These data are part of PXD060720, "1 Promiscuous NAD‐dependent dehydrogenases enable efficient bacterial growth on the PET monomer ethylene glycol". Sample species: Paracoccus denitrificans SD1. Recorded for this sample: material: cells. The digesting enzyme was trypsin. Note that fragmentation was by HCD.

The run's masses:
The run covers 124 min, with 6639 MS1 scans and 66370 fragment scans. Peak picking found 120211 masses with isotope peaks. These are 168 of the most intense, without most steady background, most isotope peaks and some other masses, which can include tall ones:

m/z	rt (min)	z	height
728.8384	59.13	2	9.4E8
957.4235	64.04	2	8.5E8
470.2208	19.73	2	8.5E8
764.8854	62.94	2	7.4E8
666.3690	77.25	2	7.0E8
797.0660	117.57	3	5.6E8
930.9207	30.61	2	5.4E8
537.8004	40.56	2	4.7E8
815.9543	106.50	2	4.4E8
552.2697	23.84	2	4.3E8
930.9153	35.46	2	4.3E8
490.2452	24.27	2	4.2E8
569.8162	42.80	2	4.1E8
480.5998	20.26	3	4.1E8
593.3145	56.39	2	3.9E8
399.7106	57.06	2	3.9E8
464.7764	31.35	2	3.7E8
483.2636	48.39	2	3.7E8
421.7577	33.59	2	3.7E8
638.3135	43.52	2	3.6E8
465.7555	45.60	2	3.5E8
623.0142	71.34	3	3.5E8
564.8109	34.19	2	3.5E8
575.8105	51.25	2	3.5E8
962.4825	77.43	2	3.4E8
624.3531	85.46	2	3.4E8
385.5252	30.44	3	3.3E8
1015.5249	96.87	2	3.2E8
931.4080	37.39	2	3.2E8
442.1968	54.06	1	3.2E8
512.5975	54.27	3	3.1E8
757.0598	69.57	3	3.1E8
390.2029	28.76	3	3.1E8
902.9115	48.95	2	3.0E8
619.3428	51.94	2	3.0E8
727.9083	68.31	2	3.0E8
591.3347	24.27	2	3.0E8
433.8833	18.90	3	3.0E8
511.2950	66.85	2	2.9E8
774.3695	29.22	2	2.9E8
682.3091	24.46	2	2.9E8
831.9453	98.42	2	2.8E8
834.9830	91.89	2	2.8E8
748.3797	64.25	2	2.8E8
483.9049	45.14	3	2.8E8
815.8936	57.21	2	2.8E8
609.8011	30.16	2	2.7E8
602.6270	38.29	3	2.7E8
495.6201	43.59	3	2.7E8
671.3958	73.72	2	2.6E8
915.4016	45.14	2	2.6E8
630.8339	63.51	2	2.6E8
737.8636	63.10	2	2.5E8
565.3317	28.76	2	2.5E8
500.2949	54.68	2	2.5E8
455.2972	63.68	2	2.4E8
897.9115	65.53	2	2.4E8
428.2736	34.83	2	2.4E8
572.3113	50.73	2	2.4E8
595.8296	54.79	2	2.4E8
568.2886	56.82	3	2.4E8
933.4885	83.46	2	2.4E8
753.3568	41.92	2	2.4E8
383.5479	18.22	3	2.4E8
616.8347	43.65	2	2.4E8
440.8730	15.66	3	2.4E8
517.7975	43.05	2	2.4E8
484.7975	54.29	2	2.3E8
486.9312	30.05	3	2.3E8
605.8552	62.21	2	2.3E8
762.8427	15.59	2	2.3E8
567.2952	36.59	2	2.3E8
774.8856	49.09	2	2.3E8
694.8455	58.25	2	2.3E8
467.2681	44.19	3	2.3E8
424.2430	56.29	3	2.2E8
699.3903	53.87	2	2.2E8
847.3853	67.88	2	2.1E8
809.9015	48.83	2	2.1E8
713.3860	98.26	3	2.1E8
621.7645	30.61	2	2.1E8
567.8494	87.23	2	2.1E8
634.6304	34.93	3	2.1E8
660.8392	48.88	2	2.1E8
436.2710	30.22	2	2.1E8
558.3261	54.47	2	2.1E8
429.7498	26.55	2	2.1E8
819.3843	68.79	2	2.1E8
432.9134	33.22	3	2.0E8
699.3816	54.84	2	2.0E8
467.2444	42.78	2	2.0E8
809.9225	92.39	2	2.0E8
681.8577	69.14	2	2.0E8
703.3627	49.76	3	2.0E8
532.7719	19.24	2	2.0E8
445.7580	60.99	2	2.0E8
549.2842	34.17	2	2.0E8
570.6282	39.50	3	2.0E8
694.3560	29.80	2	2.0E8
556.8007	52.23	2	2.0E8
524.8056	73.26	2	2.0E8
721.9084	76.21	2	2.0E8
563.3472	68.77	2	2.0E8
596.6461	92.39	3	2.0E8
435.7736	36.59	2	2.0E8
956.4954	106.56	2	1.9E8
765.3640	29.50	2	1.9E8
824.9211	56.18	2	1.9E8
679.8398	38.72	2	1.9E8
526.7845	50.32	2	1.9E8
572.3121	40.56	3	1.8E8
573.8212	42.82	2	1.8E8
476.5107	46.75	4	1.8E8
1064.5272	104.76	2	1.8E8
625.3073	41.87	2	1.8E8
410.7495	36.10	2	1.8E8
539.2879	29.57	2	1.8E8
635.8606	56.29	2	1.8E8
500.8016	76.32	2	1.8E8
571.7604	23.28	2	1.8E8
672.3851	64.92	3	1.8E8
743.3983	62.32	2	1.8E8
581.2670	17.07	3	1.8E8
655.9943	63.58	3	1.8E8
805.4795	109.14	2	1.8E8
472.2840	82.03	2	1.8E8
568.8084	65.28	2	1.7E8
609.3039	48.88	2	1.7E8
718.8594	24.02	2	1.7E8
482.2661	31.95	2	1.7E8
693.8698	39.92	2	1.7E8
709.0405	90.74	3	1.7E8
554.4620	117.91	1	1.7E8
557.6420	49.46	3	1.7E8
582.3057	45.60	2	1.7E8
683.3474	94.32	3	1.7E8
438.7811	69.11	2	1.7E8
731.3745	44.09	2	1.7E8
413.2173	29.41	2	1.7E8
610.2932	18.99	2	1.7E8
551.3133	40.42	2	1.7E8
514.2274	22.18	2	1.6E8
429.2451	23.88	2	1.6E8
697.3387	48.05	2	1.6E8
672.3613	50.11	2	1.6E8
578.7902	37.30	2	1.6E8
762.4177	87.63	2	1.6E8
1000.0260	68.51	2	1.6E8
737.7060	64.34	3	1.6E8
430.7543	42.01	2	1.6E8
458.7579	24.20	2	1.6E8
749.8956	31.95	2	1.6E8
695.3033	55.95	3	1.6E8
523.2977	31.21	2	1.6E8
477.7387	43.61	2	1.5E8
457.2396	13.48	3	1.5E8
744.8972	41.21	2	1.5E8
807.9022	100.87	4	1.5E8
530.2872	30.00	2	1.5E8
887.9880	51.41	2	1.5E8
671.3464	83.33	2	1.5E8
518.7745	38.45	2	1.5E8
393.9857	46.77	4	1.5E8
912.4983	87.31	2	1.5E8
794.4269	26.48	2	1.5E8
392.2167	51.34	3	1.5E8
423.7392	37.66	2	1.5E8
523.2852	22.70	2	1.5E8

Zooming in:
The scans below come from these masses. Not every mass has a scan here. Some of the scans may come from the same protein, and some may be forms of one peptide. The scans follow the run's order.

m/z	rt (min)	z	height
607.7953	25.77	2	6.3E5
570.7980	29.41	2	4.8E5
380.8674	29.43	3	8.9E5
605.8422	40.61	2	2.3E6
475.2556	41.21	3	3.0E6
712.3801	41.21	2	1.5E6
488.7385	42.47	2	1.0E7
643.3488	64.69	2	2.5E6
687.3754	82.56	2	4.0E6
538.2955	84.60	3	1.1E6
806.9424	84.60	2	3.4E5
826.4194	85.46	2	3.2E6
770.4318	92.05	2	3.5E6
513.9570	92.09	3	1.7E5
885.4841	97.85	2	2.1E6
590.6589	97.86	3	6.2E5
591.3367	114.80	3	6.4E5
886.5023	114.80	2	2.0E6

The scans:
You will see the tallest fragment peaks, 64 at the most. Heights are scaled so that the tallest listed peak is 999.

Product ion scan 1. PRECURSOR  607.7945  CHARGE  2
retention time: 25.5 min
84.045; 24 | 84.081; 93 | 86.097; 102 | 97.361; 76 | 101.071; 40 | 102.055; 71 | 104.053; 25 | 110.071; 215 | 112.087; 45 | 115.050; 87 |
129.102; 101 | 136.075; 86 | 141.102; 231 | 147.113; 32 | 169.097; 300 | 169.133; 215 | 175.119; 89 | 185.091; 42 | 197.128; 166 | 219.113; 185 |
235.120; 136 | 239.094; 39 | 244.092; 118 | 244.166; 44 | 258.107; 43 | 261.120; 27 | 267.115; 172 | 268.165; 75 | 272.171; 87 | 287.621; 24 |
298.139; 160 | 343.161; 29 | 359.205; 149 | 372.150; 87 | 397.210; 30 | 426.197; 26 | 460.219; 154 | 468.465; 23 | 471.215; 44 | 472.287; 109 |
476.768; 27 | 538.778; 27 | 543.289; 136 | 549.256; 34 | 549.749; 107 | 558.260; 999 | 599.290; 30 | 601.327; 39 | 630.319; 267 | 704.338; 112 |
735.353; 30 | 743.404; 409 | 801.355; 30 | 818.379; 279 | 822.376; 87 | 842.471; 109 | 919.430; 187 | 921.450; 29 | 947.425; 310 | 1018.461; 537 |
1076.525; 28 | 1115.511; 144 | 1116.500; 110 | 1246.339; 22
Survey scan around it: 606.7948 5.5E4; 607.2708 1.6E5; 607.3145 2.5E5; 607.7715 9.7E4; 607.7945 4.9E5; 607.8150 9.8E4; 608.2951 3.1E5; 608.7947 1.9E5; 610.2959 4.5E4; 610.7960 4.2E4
Peak assignments:
175.119,y1
272.171,y2
359.205,y3
472.287,y4
601.327,y5
704.338,y6
818.379,y7
947.425,y8
1018.461,y9
1115.511,y10
558.260,y10 2+
197.128,b2
268.165,b3
397.210,b4
801.355,y7-NH3
549.256,y10-H2O 2+
549.749,y10-NH3 2+
169.133,a2
141.102,PA-CO internal
169.097,PA internal
185.091,SP internal
298.139,PAE internal
84.045,Imm-E-H2O
86.097,Imm-L/I
102.055,Imm-E
112.087,Imm-R-NH3
Possible sequences:
1. VPAENCEISPR - 90%
Looks chimeric with: GGEQVLSPEAAR, 2+, precursor 607.32. Ions: b2 115.050, b3 244.092, b4 372.150, b5 471.215, y5 543.289, y6 630.319, y7 743.404, y8 842.471

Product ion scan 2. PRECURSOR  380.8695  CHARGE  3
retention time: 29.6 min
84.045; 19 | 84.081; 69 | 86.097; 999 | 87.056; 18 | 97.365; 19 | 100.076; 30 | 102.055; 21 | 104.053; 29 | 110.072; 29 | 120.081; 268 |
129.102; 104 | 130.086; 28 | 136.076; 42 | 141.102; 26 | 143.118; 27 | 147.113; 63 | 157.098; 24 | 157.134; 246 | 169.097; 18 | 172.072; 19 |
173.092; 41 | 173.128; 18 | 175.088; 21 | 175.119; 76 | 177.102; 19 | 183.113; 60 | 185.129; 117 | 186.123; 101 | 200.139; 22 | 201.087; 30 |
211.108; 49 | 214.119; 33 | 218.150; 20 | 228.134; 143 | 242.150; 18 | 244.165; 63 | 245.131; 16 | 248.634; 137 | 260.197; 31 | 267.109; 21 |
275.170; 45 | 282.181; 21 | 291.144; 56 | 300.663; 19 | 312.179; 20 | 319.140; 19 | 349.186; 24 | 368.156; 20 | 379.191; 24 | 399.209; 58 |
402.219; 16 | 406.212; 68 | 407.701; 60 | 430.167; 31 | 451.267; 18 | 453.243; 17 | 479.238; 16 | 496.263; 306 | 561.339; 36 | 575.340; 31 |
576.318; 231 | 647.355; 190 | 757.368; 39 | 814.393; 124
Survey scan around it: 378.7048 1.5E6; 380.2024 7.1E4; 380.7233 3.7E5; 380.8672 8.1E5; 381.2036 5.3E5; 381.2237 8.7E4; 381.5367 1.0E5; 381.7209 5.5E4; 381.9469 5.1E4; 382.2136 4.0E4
Peak assignments:
175.119,y1
312.179,y2
399.209,y3
496.263,y4
248.634,y4 2+
757.368,y7
379.191,y7 2+
814.393,y8
407.701,y8 2+
228.134,b2
479.238,y4-NH3
211.108,b2-NH3
200.139,a2
129.102,VG-CO internal
157.098,VG internal
172.072,GGG internal
186.123,NV-CO internal
214.119,NV internal
245.131,FP internal
319.140,GGGF internal
86.097,Imm-L/I
87.056,Imm-N
110.072,Imm-H
120.081,Imm-F
Possible sequences:
1. LNVGGGFPSHR - 99%

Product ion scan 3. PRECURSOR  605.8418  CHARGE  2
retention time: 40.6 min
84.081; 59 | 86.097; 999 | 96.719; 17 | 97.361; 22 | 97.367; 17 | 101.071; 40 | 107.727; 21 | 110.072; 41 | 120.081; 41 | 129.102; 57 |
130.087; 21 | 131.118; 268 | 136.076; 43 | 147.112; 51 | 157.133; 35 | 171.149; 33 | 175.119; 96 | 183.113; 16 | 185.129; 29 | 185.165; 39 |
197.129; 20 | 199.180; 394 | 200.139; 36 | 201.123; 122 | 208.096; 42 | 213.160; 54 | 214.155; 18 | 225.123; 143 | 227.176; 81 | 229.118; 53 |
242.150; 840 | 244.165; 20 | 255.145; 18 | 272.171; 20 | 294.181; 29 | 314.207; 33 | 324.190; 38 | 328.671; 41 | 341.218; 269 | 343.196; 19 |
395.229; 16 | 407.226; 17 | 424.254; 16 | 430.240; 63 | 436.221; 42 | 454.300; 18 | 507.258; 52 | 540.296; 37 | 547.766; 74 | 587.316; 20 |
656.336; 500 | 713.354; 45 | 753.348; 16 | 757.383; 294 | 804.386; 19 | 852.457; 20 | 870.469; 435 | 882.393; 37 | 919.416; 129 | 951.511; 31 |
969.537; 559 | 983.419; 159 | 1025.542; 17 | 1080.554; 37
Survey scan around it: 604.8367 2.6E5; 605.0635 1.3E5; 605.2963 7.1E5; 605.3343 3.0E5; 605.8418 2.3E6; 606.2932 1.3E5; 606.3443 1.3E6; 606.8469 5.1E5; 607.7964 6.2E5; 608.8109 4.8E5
Peak assignments:
175.119,y1
272.171,y2
430.240,y4
656.336,y6
328.671,y6 2+
757.383,y7
870.469,y8
969.537,y9
242.150,b2
341.218,b3
454.300,b4
255.145,y2-NH3
852.457,y8-H2O
540.296,y10-H2O 2+
225.123,b2-NH3
324.190,b3-NH3
214.155,a2
185.165,VL-CO internal
213.160,VL internal
314.207,VLT internal
86.097,Imm-L/I
101.071,Imm-Q
Possible sequences:
1. LQVLTPEGTPR - 99%

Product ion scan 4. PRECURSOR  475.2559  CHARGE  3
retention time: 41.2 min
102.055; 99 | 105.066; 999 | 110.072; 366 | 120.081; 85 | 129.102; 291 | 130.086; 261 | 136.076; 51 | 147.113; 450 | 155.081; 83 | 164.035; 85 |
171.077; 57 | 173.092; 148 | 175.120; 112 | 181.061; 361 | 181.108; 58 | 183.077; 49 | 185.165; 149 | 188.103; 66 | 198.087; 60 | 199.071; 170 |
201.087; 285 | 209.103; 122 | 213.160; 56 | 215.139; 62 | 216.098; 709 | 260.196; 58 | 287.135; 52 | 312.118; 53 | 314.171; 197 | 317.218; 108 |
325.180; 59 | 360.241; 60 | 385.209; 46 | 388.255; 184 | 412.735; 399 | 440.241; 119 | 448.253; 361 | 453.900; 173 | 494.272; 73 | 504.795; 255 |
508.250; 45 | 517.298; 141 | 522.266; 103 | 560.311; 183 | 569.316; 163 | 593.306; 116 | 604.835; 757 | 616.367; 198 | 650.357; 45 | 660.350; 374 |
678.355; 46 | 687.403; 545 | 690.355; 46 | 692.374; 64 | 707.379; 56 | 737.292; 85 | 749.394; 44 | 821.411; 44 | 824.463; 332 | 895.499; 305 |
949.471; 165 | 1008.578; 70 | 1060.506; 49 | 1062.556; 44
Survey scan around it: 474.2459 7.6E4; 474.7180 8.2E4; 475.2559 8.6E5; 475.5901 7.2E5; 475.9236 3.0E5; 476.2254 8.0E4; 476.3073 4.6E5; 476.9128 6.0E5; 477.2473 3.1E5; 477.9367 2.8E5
Peak assignments:
147.113,y1
260.196,y2
317.218,y3
388.255,y4
517.298,y5
616.367,y6
687.403,y7
824.463,y8
412.735,y8 2+
895.499,y9
448.253,y9 2+
1008.578,y10
504.795,y10 2+
569.316,y11 2+
604.835,y12 2+
216.098,b2
287.135,b3
129.102,y1-H2O
130.086,y1-NH3
560.311,y11-H2O 2+
660.350,y13-NH3 2+
198.087,b2-H2O
199.071,b2-NH3
188.103,a2
173.092,AE-CO internal
181.108,AH-CO internal
183.077,AE-H2O internal
201.087,AE internal
209.103,AH internal
314.171,AEI internal
385.209,AEIA internal
102.055,Imm-E
110.072,Imm-H
Possible sequences:
1. SQAEIAHAVEAGIK - 99%

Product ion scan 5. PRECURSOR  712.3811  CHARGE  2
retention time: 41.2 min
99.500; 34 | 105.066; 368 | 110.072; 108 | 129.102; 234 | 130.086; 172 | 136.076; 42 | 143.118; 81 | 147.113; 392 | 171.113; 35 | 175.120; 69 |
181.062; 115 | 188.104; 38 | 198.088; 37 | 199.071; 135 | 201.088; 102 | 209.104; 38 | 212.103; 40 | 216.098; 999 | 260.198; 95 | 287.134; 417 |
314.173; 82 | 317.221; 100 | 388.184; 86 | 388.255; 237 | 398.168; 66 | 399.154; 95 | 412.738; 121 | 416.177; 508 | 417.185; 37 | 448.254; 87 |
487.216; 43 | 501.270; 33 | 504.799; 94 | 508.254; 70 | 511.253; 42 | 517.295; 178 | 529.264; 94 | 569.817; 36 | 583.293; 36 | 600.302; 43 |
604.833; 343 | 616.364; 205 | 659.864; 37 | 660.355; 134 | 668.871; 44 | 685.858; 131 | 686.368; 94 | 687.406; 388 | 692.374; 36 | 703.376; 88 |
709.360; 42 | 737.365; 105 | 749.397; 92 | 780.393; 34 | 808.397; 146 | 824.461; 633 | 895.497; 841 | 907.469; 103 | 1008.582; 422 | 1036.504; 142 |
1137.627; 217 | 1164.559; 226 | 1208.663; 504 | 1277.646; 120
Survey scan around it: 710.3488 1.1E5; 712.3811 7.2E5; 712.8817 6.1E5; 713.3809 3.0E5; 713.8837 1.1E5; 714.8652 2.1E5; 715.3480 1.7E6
Same neutral mass as scan 4, in a different charge state and at about the same time. Shared peaks include scan 4's y7, y8, y8 2+, y9, y9 2+, y10, y10 2+ and y12 2+.
Peak assignments:
147.113,y1
260.198,y2
317.221,y3
388.255,y4
517.295,y5
616.364,y6
687.406,y7
824.461,y8
412.738,y8 2+
895.497,y9
448.254,y9 2+
1008.582,y10
504.799,y10 2+
1137.627,y11
1208.663,y12
604.833,y12 2+
668.871,y13 2+
216.098,b2
287.134,b3
416.177,b4
529.264,b5
600.302,b6
737.365,b7
808.397,b8
907.469,b9
1036.504,b10
1164.559,b12
1277.646,b13
129.102,y1-H2O
130.086,y1-NH3
659.864,y13-H2O 2+
660.355,y13-NH3 2+
198.088,b2-H2O
199.071,b2-NH3
398.168,b4-H2O
399.154,b4-NH3
511.253,b5-H2O
188.104,a2
388.184,a4
501.270,a5
709.360,a7
703.376,parent-H2O 2+
143.118,AV-CO internal
171.113,AV internal
201.088,AE internal
209.104,AH internal
314.173,AEI internal
110.072,Imm-H
Possible sequences:
1. SQAEIAHAVEAGIK - 99%

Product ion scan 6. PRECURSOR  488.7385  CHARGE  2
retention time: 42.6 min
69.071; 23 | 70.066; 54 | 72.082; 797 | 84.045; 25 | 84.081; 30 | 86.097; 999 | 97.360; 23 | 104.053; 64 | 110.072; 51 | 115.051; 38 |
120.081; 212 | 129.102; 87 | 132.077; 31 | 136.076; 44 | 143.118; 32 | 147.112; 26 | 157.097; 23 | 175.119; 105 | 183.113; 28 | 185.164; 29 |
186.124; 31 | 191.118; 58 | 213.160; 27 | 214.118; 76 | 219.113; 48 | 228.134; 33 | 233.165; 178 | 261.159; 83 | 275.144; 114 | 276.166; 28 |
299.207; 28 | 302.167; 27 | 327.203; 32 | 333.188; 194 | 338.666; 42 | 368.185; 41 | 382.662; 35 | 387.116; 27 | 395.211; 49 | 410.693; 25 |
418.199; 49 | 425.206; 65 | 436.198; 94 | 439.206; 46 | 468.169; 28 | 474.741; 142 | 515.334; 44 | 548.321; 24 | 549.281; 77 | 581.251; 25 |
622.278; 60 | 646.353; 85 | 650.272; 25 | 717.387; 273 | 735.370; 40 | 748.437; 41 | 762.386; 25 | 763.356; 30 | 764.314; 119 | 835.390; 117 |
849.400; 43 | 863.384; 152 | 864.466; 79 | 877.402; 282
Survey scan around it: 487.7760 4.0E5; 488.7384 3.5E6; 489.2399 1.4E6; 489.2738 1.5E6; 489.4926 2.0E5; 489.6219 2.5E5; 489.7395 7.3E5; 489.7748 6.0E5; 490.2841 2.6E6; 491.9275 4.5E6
Peak assignments: nothing assigned
Possible sequences: no reliable match

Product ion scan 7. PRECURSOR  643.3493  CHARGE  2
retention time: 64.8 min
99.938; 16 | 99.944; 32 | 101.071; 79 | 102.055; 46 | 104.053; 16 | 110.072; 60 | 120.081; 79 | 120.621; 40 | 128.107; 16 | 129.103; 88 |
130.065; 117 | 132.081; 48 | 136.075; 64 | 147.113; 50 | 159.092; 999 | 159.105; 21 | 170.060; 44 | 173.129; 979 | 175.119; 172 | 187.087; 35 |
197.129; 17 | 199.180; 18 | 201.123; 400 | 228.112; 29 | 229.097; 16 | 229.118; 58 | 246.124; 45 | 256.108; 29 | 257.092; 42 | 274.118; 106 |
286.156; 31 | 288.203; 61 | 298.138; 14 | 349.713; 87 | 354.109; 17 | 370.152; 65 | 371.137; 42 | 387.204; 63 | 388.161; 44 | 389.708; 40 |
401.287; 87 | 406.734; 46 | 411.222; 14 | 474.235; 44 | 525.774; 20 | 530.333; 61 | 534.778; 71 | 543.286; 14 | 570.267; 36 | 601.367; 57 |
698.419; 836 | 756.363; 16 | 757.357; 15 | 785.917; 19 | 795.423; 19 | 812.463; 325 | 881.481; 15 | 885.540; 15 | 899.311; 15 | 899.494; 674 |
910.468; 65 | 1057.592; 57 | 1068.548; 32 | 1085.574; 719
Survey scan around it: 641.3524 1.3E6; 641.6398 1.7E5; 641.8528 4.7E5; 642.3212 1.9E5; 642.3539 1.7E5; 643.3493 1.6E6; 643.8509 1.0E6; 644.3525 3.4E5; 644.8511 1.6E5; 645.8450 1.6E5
Peak assignments:
175.119,y1
288.203,y2
401.287,y3
530.333,y4
601.367,y5
698.419,y6
349.713,y6 2+
812.463,y7
406.734,y7 2+
899.494,y8
1085.574,y9
543.286,y9 2+
201.123,b2
387.204,b3
474.235,b4
756.363,b7
881.481,y8-H2O
1068.548,y9-NH3
534.778,y9-NH3 2+
570.267,b5-H2O
173.129,a2
246.124,WS-CO internal
256.108,WS-H2O internal
274.118,WS internal
286.156,VW internal
298.138,PAE internal
370.152,WSN-H2O internal
388.161,WSN internal
411.222,PAEI internal
102.055,Imm-E
159.092,Imm-W
Possible sequences:
1. TVWSNPAEIIR - 99%

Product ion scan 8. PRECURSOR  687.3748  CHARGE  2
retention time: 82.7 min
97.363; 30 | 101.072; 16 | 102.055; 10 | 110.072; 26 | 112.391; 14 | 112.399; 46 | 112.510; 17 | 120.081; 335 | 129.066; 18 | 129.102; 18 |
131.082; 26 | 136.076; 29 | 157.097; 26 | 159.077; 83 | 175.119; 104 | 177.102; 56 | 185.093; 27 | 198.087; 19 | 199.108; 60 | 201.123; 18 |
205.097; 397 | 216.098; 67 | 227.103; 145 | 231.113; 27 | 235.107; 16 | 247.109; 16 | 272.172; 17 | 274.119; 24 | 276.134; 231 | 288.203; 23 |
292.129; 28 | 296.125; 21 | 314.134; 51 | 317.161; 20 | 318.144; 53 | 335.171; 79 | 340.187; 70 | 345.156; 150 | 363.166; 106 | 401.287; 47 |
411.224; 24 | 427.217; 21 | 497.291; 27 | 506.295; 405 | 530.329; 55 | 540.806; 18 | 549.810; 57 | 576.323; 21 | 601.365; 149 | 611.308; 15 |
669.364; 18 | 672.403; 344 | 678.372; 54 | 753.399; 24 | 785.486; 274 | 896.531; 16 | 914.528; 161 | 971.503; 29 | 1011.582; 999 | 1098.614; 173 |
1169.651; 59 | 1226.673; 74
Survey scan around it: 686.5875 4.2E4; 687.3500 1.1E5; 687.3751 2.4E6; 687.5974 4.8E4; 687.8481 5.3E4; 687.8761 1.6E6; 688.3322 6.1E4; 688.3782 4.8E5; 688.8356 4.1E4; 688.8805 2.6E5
Peak assignments:
175.119,y1
288.203,y2
401.287,y3
530.329,y4
601.365,y5
672.403,y6
785.486,y7
914.528,y8
1011.582,y9
506.295,y9 2+
1098.614,y10
549.810,y10 2+
1169.651,y11
1226.673,y12
205.097,b2
276.134,b3
363.166,b4
497.291,y9-H2O 2+
540.806,y10-H2O 2+
576.323,y11-H2O 2+
345.156,b4-H2O
177.102,a2
335.171,a4
678.372,parent-H2O 2+
101.072,GA-CO internal
129.066,GA internal
131.082,AS-CO internal
157.097,SP-CO internal
159.077,AS internal
185.093,SP internal
198.087,GAS-H2O internal
199.108,PE-CO internal
216.098,GAS internal
227.103,PE internal
296.125,SPE-H2O internal
314.134,SPE internal
340.187,PEL internal
411.224,PELA internal
427.217,SPEL internal
102.055,Imm-E
120.081,Imm-F
Possible sequences:
1. FGASPELAAELLR - 99%

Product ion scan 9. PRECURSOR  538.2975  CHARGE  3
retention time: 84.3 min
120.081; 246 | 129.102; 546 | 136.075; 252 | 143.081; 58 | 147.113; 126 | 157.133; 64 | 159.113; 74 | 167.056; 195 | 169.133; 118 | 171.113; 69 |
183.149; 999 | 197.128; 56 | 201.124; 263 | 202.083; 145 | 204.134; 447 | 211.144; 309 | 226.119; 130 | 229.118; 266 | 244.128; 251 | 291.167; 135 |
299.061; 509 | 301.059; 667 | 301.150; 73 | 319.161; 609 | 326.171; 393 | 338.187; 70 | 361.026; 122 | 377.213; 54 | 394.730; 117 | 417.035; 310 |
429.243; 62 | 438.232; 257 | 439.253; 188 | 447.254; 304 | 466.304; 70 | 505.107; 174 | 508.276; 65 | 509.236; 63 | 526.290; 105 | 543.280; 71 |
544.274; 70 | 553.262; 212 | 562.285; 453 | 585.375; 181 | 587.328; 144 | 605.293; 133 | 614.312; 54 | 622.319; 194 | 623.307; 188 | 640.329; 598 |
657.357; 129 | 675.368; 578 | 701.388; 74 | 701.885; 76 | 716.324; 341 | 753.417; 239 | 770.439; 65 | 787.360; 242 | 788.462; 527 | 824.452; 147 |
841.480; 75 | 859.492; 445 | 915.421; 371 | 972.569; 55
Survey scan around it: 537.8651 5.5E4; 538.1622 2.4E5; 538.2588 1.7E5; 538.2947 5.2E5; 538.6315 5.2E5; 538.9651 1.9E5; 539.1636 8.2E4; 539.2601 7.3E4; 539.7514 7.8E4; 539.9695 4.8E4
Peak assignments:
147.113,y1
291.167,y3
438.232,y4
553.262,y5
716.324,y6
787.360,y7
915.421,y9
585.375,b5
129.102,y1-H2O
120.081,Imm-F
136.075,Imm-Y
Possible sequences:
1. FKLPVLGAAYDFGSK - 98%

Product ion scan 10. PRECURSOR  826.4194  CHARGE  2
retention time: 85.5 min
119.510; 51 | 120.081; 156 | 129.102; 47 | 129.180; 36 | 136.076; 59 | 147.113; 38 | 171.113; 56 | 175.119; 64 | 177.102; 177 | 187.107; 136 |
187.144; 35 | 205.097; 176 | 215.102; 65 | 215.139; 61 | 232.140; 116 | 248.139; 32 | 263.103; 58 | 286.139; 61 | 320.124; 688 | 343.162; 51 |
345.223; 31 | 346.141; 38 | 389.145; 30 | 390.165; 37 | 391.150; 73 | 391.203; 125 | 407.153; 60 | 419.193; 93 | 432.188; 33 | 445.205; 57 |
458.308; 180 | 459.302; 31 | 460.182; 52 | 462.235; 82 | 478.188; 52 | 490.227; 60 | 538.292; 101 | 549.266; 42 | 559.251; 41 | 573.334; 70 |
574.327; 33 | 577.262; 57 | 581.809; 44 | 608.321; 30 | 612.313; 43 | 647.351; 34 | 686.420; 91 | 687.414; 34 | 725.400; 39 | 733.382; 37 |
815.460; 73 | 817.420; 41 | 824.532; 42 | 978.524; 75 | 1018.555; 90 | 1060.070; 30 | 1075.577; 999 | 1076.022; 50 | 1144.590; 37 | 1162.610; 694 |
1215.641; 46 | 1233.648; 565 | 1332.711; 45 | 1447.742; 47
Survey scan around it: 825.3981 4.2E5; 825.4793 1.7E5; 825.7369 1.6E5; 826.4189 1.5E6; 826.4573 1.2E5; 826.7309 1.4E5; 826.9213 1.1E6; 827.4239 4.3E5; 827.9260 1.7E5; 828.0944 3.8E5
Peak assignments:
175.119,y1
232.140,y2
345.223,y3
458.308,y4
573.334,y5
686.420,y6
815.460,y7
978.524,y8
1075.577,y9
538.292,y9 2+
1162.610,y10
581.809,y10 2+
1233.648,y11
1332.711,y12
1447.742,y13
205.097,b2
320.124,b3
419.193,b4
490.227,b5
577.262,b6
1144.590,y10-H2O
1215.641,y11-H2O
608.321,y11-H2O 2+
559.251,b6-H2O
177.102,a2
462.235,a5
549.266,a6
817.420,parent-H2O 2+
171.113,VA internal
187.107,DV-CO internal
215.102,DV internal
263.103,FD internal
286.139,DVA internal
390.165,PYE internal
120.081,Imm-F
136.076,Imm-Y
Possible sequences:
1. GFDVASPYEIDLIGR - 99%

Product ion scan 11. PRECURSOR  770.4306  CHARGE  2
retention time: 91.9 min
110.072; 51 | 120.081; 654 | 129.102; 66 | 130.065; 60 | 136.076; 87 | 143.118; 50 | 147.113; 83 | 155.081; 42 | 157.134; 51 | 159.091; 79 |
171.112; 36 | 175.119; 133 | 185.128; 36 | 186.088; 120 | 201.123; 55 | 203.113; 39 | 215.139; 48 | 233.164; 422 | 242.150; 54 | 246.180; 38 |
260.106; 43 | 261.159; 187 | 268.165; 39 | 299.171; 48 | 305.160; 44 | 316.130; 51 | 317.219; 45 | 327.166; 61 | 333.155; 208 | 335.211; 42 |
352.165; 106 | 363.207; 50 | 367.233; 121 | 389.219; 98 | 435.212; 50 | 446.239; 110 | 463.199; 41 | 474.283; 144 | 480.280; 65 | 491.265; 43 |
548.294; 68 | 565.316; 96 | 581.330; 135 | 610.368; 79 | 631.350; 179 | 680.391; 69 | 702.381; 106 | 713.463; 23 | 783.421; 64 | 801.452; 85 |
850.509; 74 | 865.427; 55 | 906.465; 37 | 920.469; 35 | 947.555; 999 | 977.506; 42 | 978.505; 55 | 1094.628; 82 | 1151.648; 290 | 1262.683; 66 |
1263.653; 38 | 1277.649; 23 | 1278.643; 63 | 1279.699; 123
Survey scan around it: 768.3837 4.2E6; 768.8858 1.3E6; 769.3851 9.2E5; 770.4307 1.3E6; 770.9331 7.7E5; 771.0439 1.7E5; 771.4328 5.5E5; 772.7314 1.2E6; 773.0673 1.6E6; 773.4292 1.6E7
Peak assignments:
147.113,y1
246.180,y2
317.219,y3
480.280,y4
581.330,y5
680.391,y6
850.509,y8
947.555,y9
474.283,y9 2+
1094.628,y10
1151.648,y11
1279.699,y12
261.159,b2
389.219,b3
446.239,b4
129.102,y1-H2O
1262.683,y12-NH3
631.350,y12-H2O 2+
1277.649,b12-NH3
233.164,a2
143.118,GL-CO internal
155.081,PG internal
171.112,GL internal
186.088,QG internal
201.123,VT internal
242.150,LQ internal
268.165,PGL internal
299.171,LQG internal
333.155,QGF internal
367.233,PGLV internal
120.081,Imm-F
136.076,Imm-Y
Possible sequences:
1. FLQGFPGLVTYAVK - 99%

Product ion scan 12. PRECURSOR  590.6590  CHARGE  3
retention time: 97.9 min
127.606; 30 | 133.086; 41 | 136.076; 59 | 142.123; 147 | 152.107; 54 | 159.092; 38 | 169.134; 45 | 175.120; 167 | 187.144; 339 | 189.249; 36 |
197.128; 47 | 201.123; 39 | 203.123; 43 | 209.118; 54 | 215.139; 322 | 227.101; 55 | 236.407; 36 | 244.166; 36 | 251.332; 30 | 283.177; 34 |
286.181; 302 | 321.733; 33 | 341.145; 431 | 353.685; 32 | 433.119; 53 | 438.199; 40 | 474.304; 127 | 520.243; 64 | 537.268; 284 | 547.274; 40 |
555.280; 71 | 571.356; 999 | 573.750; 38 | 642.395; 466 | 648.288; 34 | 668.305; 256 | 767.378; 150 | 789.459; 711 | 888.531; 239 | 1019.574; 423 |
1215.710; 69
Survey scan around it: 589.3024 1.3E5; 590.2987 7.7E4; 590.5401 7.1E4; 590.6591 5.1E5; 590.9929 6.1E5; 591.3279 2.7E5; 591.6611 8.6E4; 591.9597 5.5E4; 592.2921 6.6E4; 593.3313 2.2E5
Peak assignments:
175.120,y1
474.304,y4
571.356,y5
286.181,y5 2+
642.395,y6
789.459,y7
888.531,y8
1019.574,y9
1215.710,y11
215.139,b2
555.280,b5
197.128,b2-H2O
537.268,b5-H2O
187.144,a2
227.101,PE internal
341.145,PEN internal
438.199,PENP internal
668.305,PENPVM internal
Possible sequences:
1. LTPENPVMVFAPSVLR - 99%

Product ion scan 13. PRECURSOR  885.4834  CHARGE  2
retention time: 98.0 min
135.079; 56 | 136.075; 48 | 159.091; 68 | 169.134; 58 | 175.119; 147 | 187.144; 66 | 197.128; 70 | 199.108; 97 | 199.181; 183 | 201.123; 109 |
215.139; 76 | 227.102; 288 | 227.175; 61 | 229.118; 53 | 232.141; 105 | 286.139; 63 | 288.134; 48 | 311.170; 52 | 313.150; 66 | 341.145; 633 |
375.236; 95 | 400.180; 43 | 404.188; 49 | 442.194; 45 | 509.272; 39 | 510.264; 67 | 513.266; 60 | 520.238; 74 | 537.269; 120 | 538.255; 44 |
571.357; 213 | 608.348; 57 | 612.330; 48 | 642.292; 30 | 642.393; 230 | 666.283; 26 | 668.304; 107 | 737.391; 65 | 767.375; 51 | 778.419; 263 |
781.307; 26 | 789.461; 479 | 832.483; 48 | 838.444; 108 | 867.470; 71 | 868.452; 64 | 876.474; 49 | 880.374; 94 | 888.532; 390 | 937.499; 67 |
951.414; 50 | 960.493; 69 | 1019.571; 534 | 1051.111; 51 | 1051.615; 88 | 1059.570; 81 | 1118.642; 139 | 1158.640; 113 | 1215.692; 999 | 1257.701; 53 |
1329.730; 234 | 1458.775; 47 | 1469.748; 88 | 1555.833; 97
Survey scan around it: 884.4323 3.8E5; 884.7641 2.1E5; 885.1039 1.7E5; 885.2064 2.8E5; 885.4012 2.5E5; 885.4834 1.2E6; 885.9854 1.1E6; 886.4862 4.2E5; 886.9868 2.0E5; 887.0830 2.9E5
The same neutral mass as scan 12, in a different charge state and at about the same time. Shared peaks include that scan's b2, y1, y5, y6, y7, y8, y9 and y11.
Peak assignments:
175.119,y1
571.357,y5
642.393,y6
789.461,y7
888.532,y8
1019.571,y9
1118.642,y10
1215.692,y11
608.348,y11 2+
1329.730,y12
1458.775,y13
1555.833,y14
778.419,y14 2+
215.139,b2
197.128,b2-H2O
537.269,b5-H2O
538.255,b5-NH3
187.144,a2
876.474,parent-H2O 2+
199.108,TP internal
227.102,PE internal
311.170,NPV internal
341.145,PEN internal
442.194,TPEN internal
668.304,PENPVM internal
Possible sequences:
1. LTPENPVMVFAPSVLR - 99%

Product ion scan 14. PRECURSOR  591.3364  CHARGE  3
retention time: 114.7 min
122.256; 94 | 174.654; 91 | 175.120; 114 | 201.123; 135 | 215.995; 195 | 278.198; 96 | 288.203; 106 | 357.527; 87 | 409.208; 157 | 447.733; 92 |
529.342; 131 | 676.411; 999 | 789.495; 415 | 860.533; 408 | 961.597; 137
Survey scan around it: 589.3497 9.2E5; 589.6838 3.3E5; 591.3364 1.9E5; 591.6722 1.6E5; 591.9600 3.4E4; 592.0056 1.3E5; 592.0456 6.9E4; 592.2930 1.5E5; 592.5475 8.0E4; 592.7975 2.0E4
Peak assignments:
175.120,y1
288.203,y2
529.342,y4
676.411,y5
789.495,y6
860.533,y7
961.597,y8
201.123,b2
Possible sequences:
1. VTGVEPDLTAIFQLIR - 99%

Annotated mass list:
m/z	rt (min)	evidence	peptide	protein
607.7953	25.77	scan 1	VPAENCEISPR	ornithine decarboxylase (A1B4G8)
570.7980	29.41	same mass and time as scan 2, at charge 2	LNVGGGFPSHR	ornithine decarboxylase (A1B4G8)
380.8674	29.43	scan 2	LNVGGGFPSHR	ornithine decarboxylase (A1B4G8)
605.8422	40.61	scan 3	LQVLTPEGTPR	ornithine decarboxylase (A1B4G8)
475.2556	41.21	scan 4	SQAEIAHAVEAGIK	ornithine decarboxylase (A1B4G8)
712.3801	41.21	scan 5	SQAEIAHAVEAGIK	ornithine decarboxylase (A1B4G8)
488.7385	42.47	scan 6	not assigned	-
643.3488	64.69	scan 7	TVWSNPAEIIR	ornithine decarboxylase (A1B4G8)
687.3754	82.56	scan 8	FGASPELAAELLR	ornithine decarboxylase (A1B4G8)
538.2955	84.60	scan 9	FKLPVLGAAYDFGSK	ornithine decarboxylase (A1B4G8)
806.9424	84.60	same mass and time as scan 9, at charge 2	FKLPVLGAAYDFGSK	ornithine decarboxylase (A1B4G8)
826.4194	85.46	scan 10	GFDVASPYEIDLIGR	ornithine decarboxylase (A1B4G8)
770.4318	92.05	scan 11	FLQGFPGLVTYAVK	ornithine decarboxylase (A1B4G8)
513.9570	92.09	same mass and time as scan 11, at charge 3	FLQGFPGLVTYAVK	ornithine decarboxylase (A1B4G8)
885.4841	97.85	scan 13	LTPENPVMVFAPSVLR	ornithine decarboxylase (A1B4G8)
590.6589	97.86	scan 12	LTPENPVMVFAPSVLR	ornithine decarboxylase (A1B4G8)
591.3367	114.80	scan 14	VTGVEPDLTAIFQLIR	ornithine decarboxylase (A1B4G8)
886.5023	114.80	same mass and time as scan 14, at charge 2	VTGVEPDLTAIFQLIR	ornithine decarboxylase (A1B4G8)

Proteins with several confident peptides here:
- Scans 1, 2, 3, 4, 5, 7, 8, 9, 10, 11, 12, 13 and 14: 11 peptides of ornithine decarboxylase (Pden_2321, A1B4G8). These scans cover residues 13-23, 25-40, 46-59, 77-91, 106-119, 136-174, 220-246 and 310-320 of its 387 residues.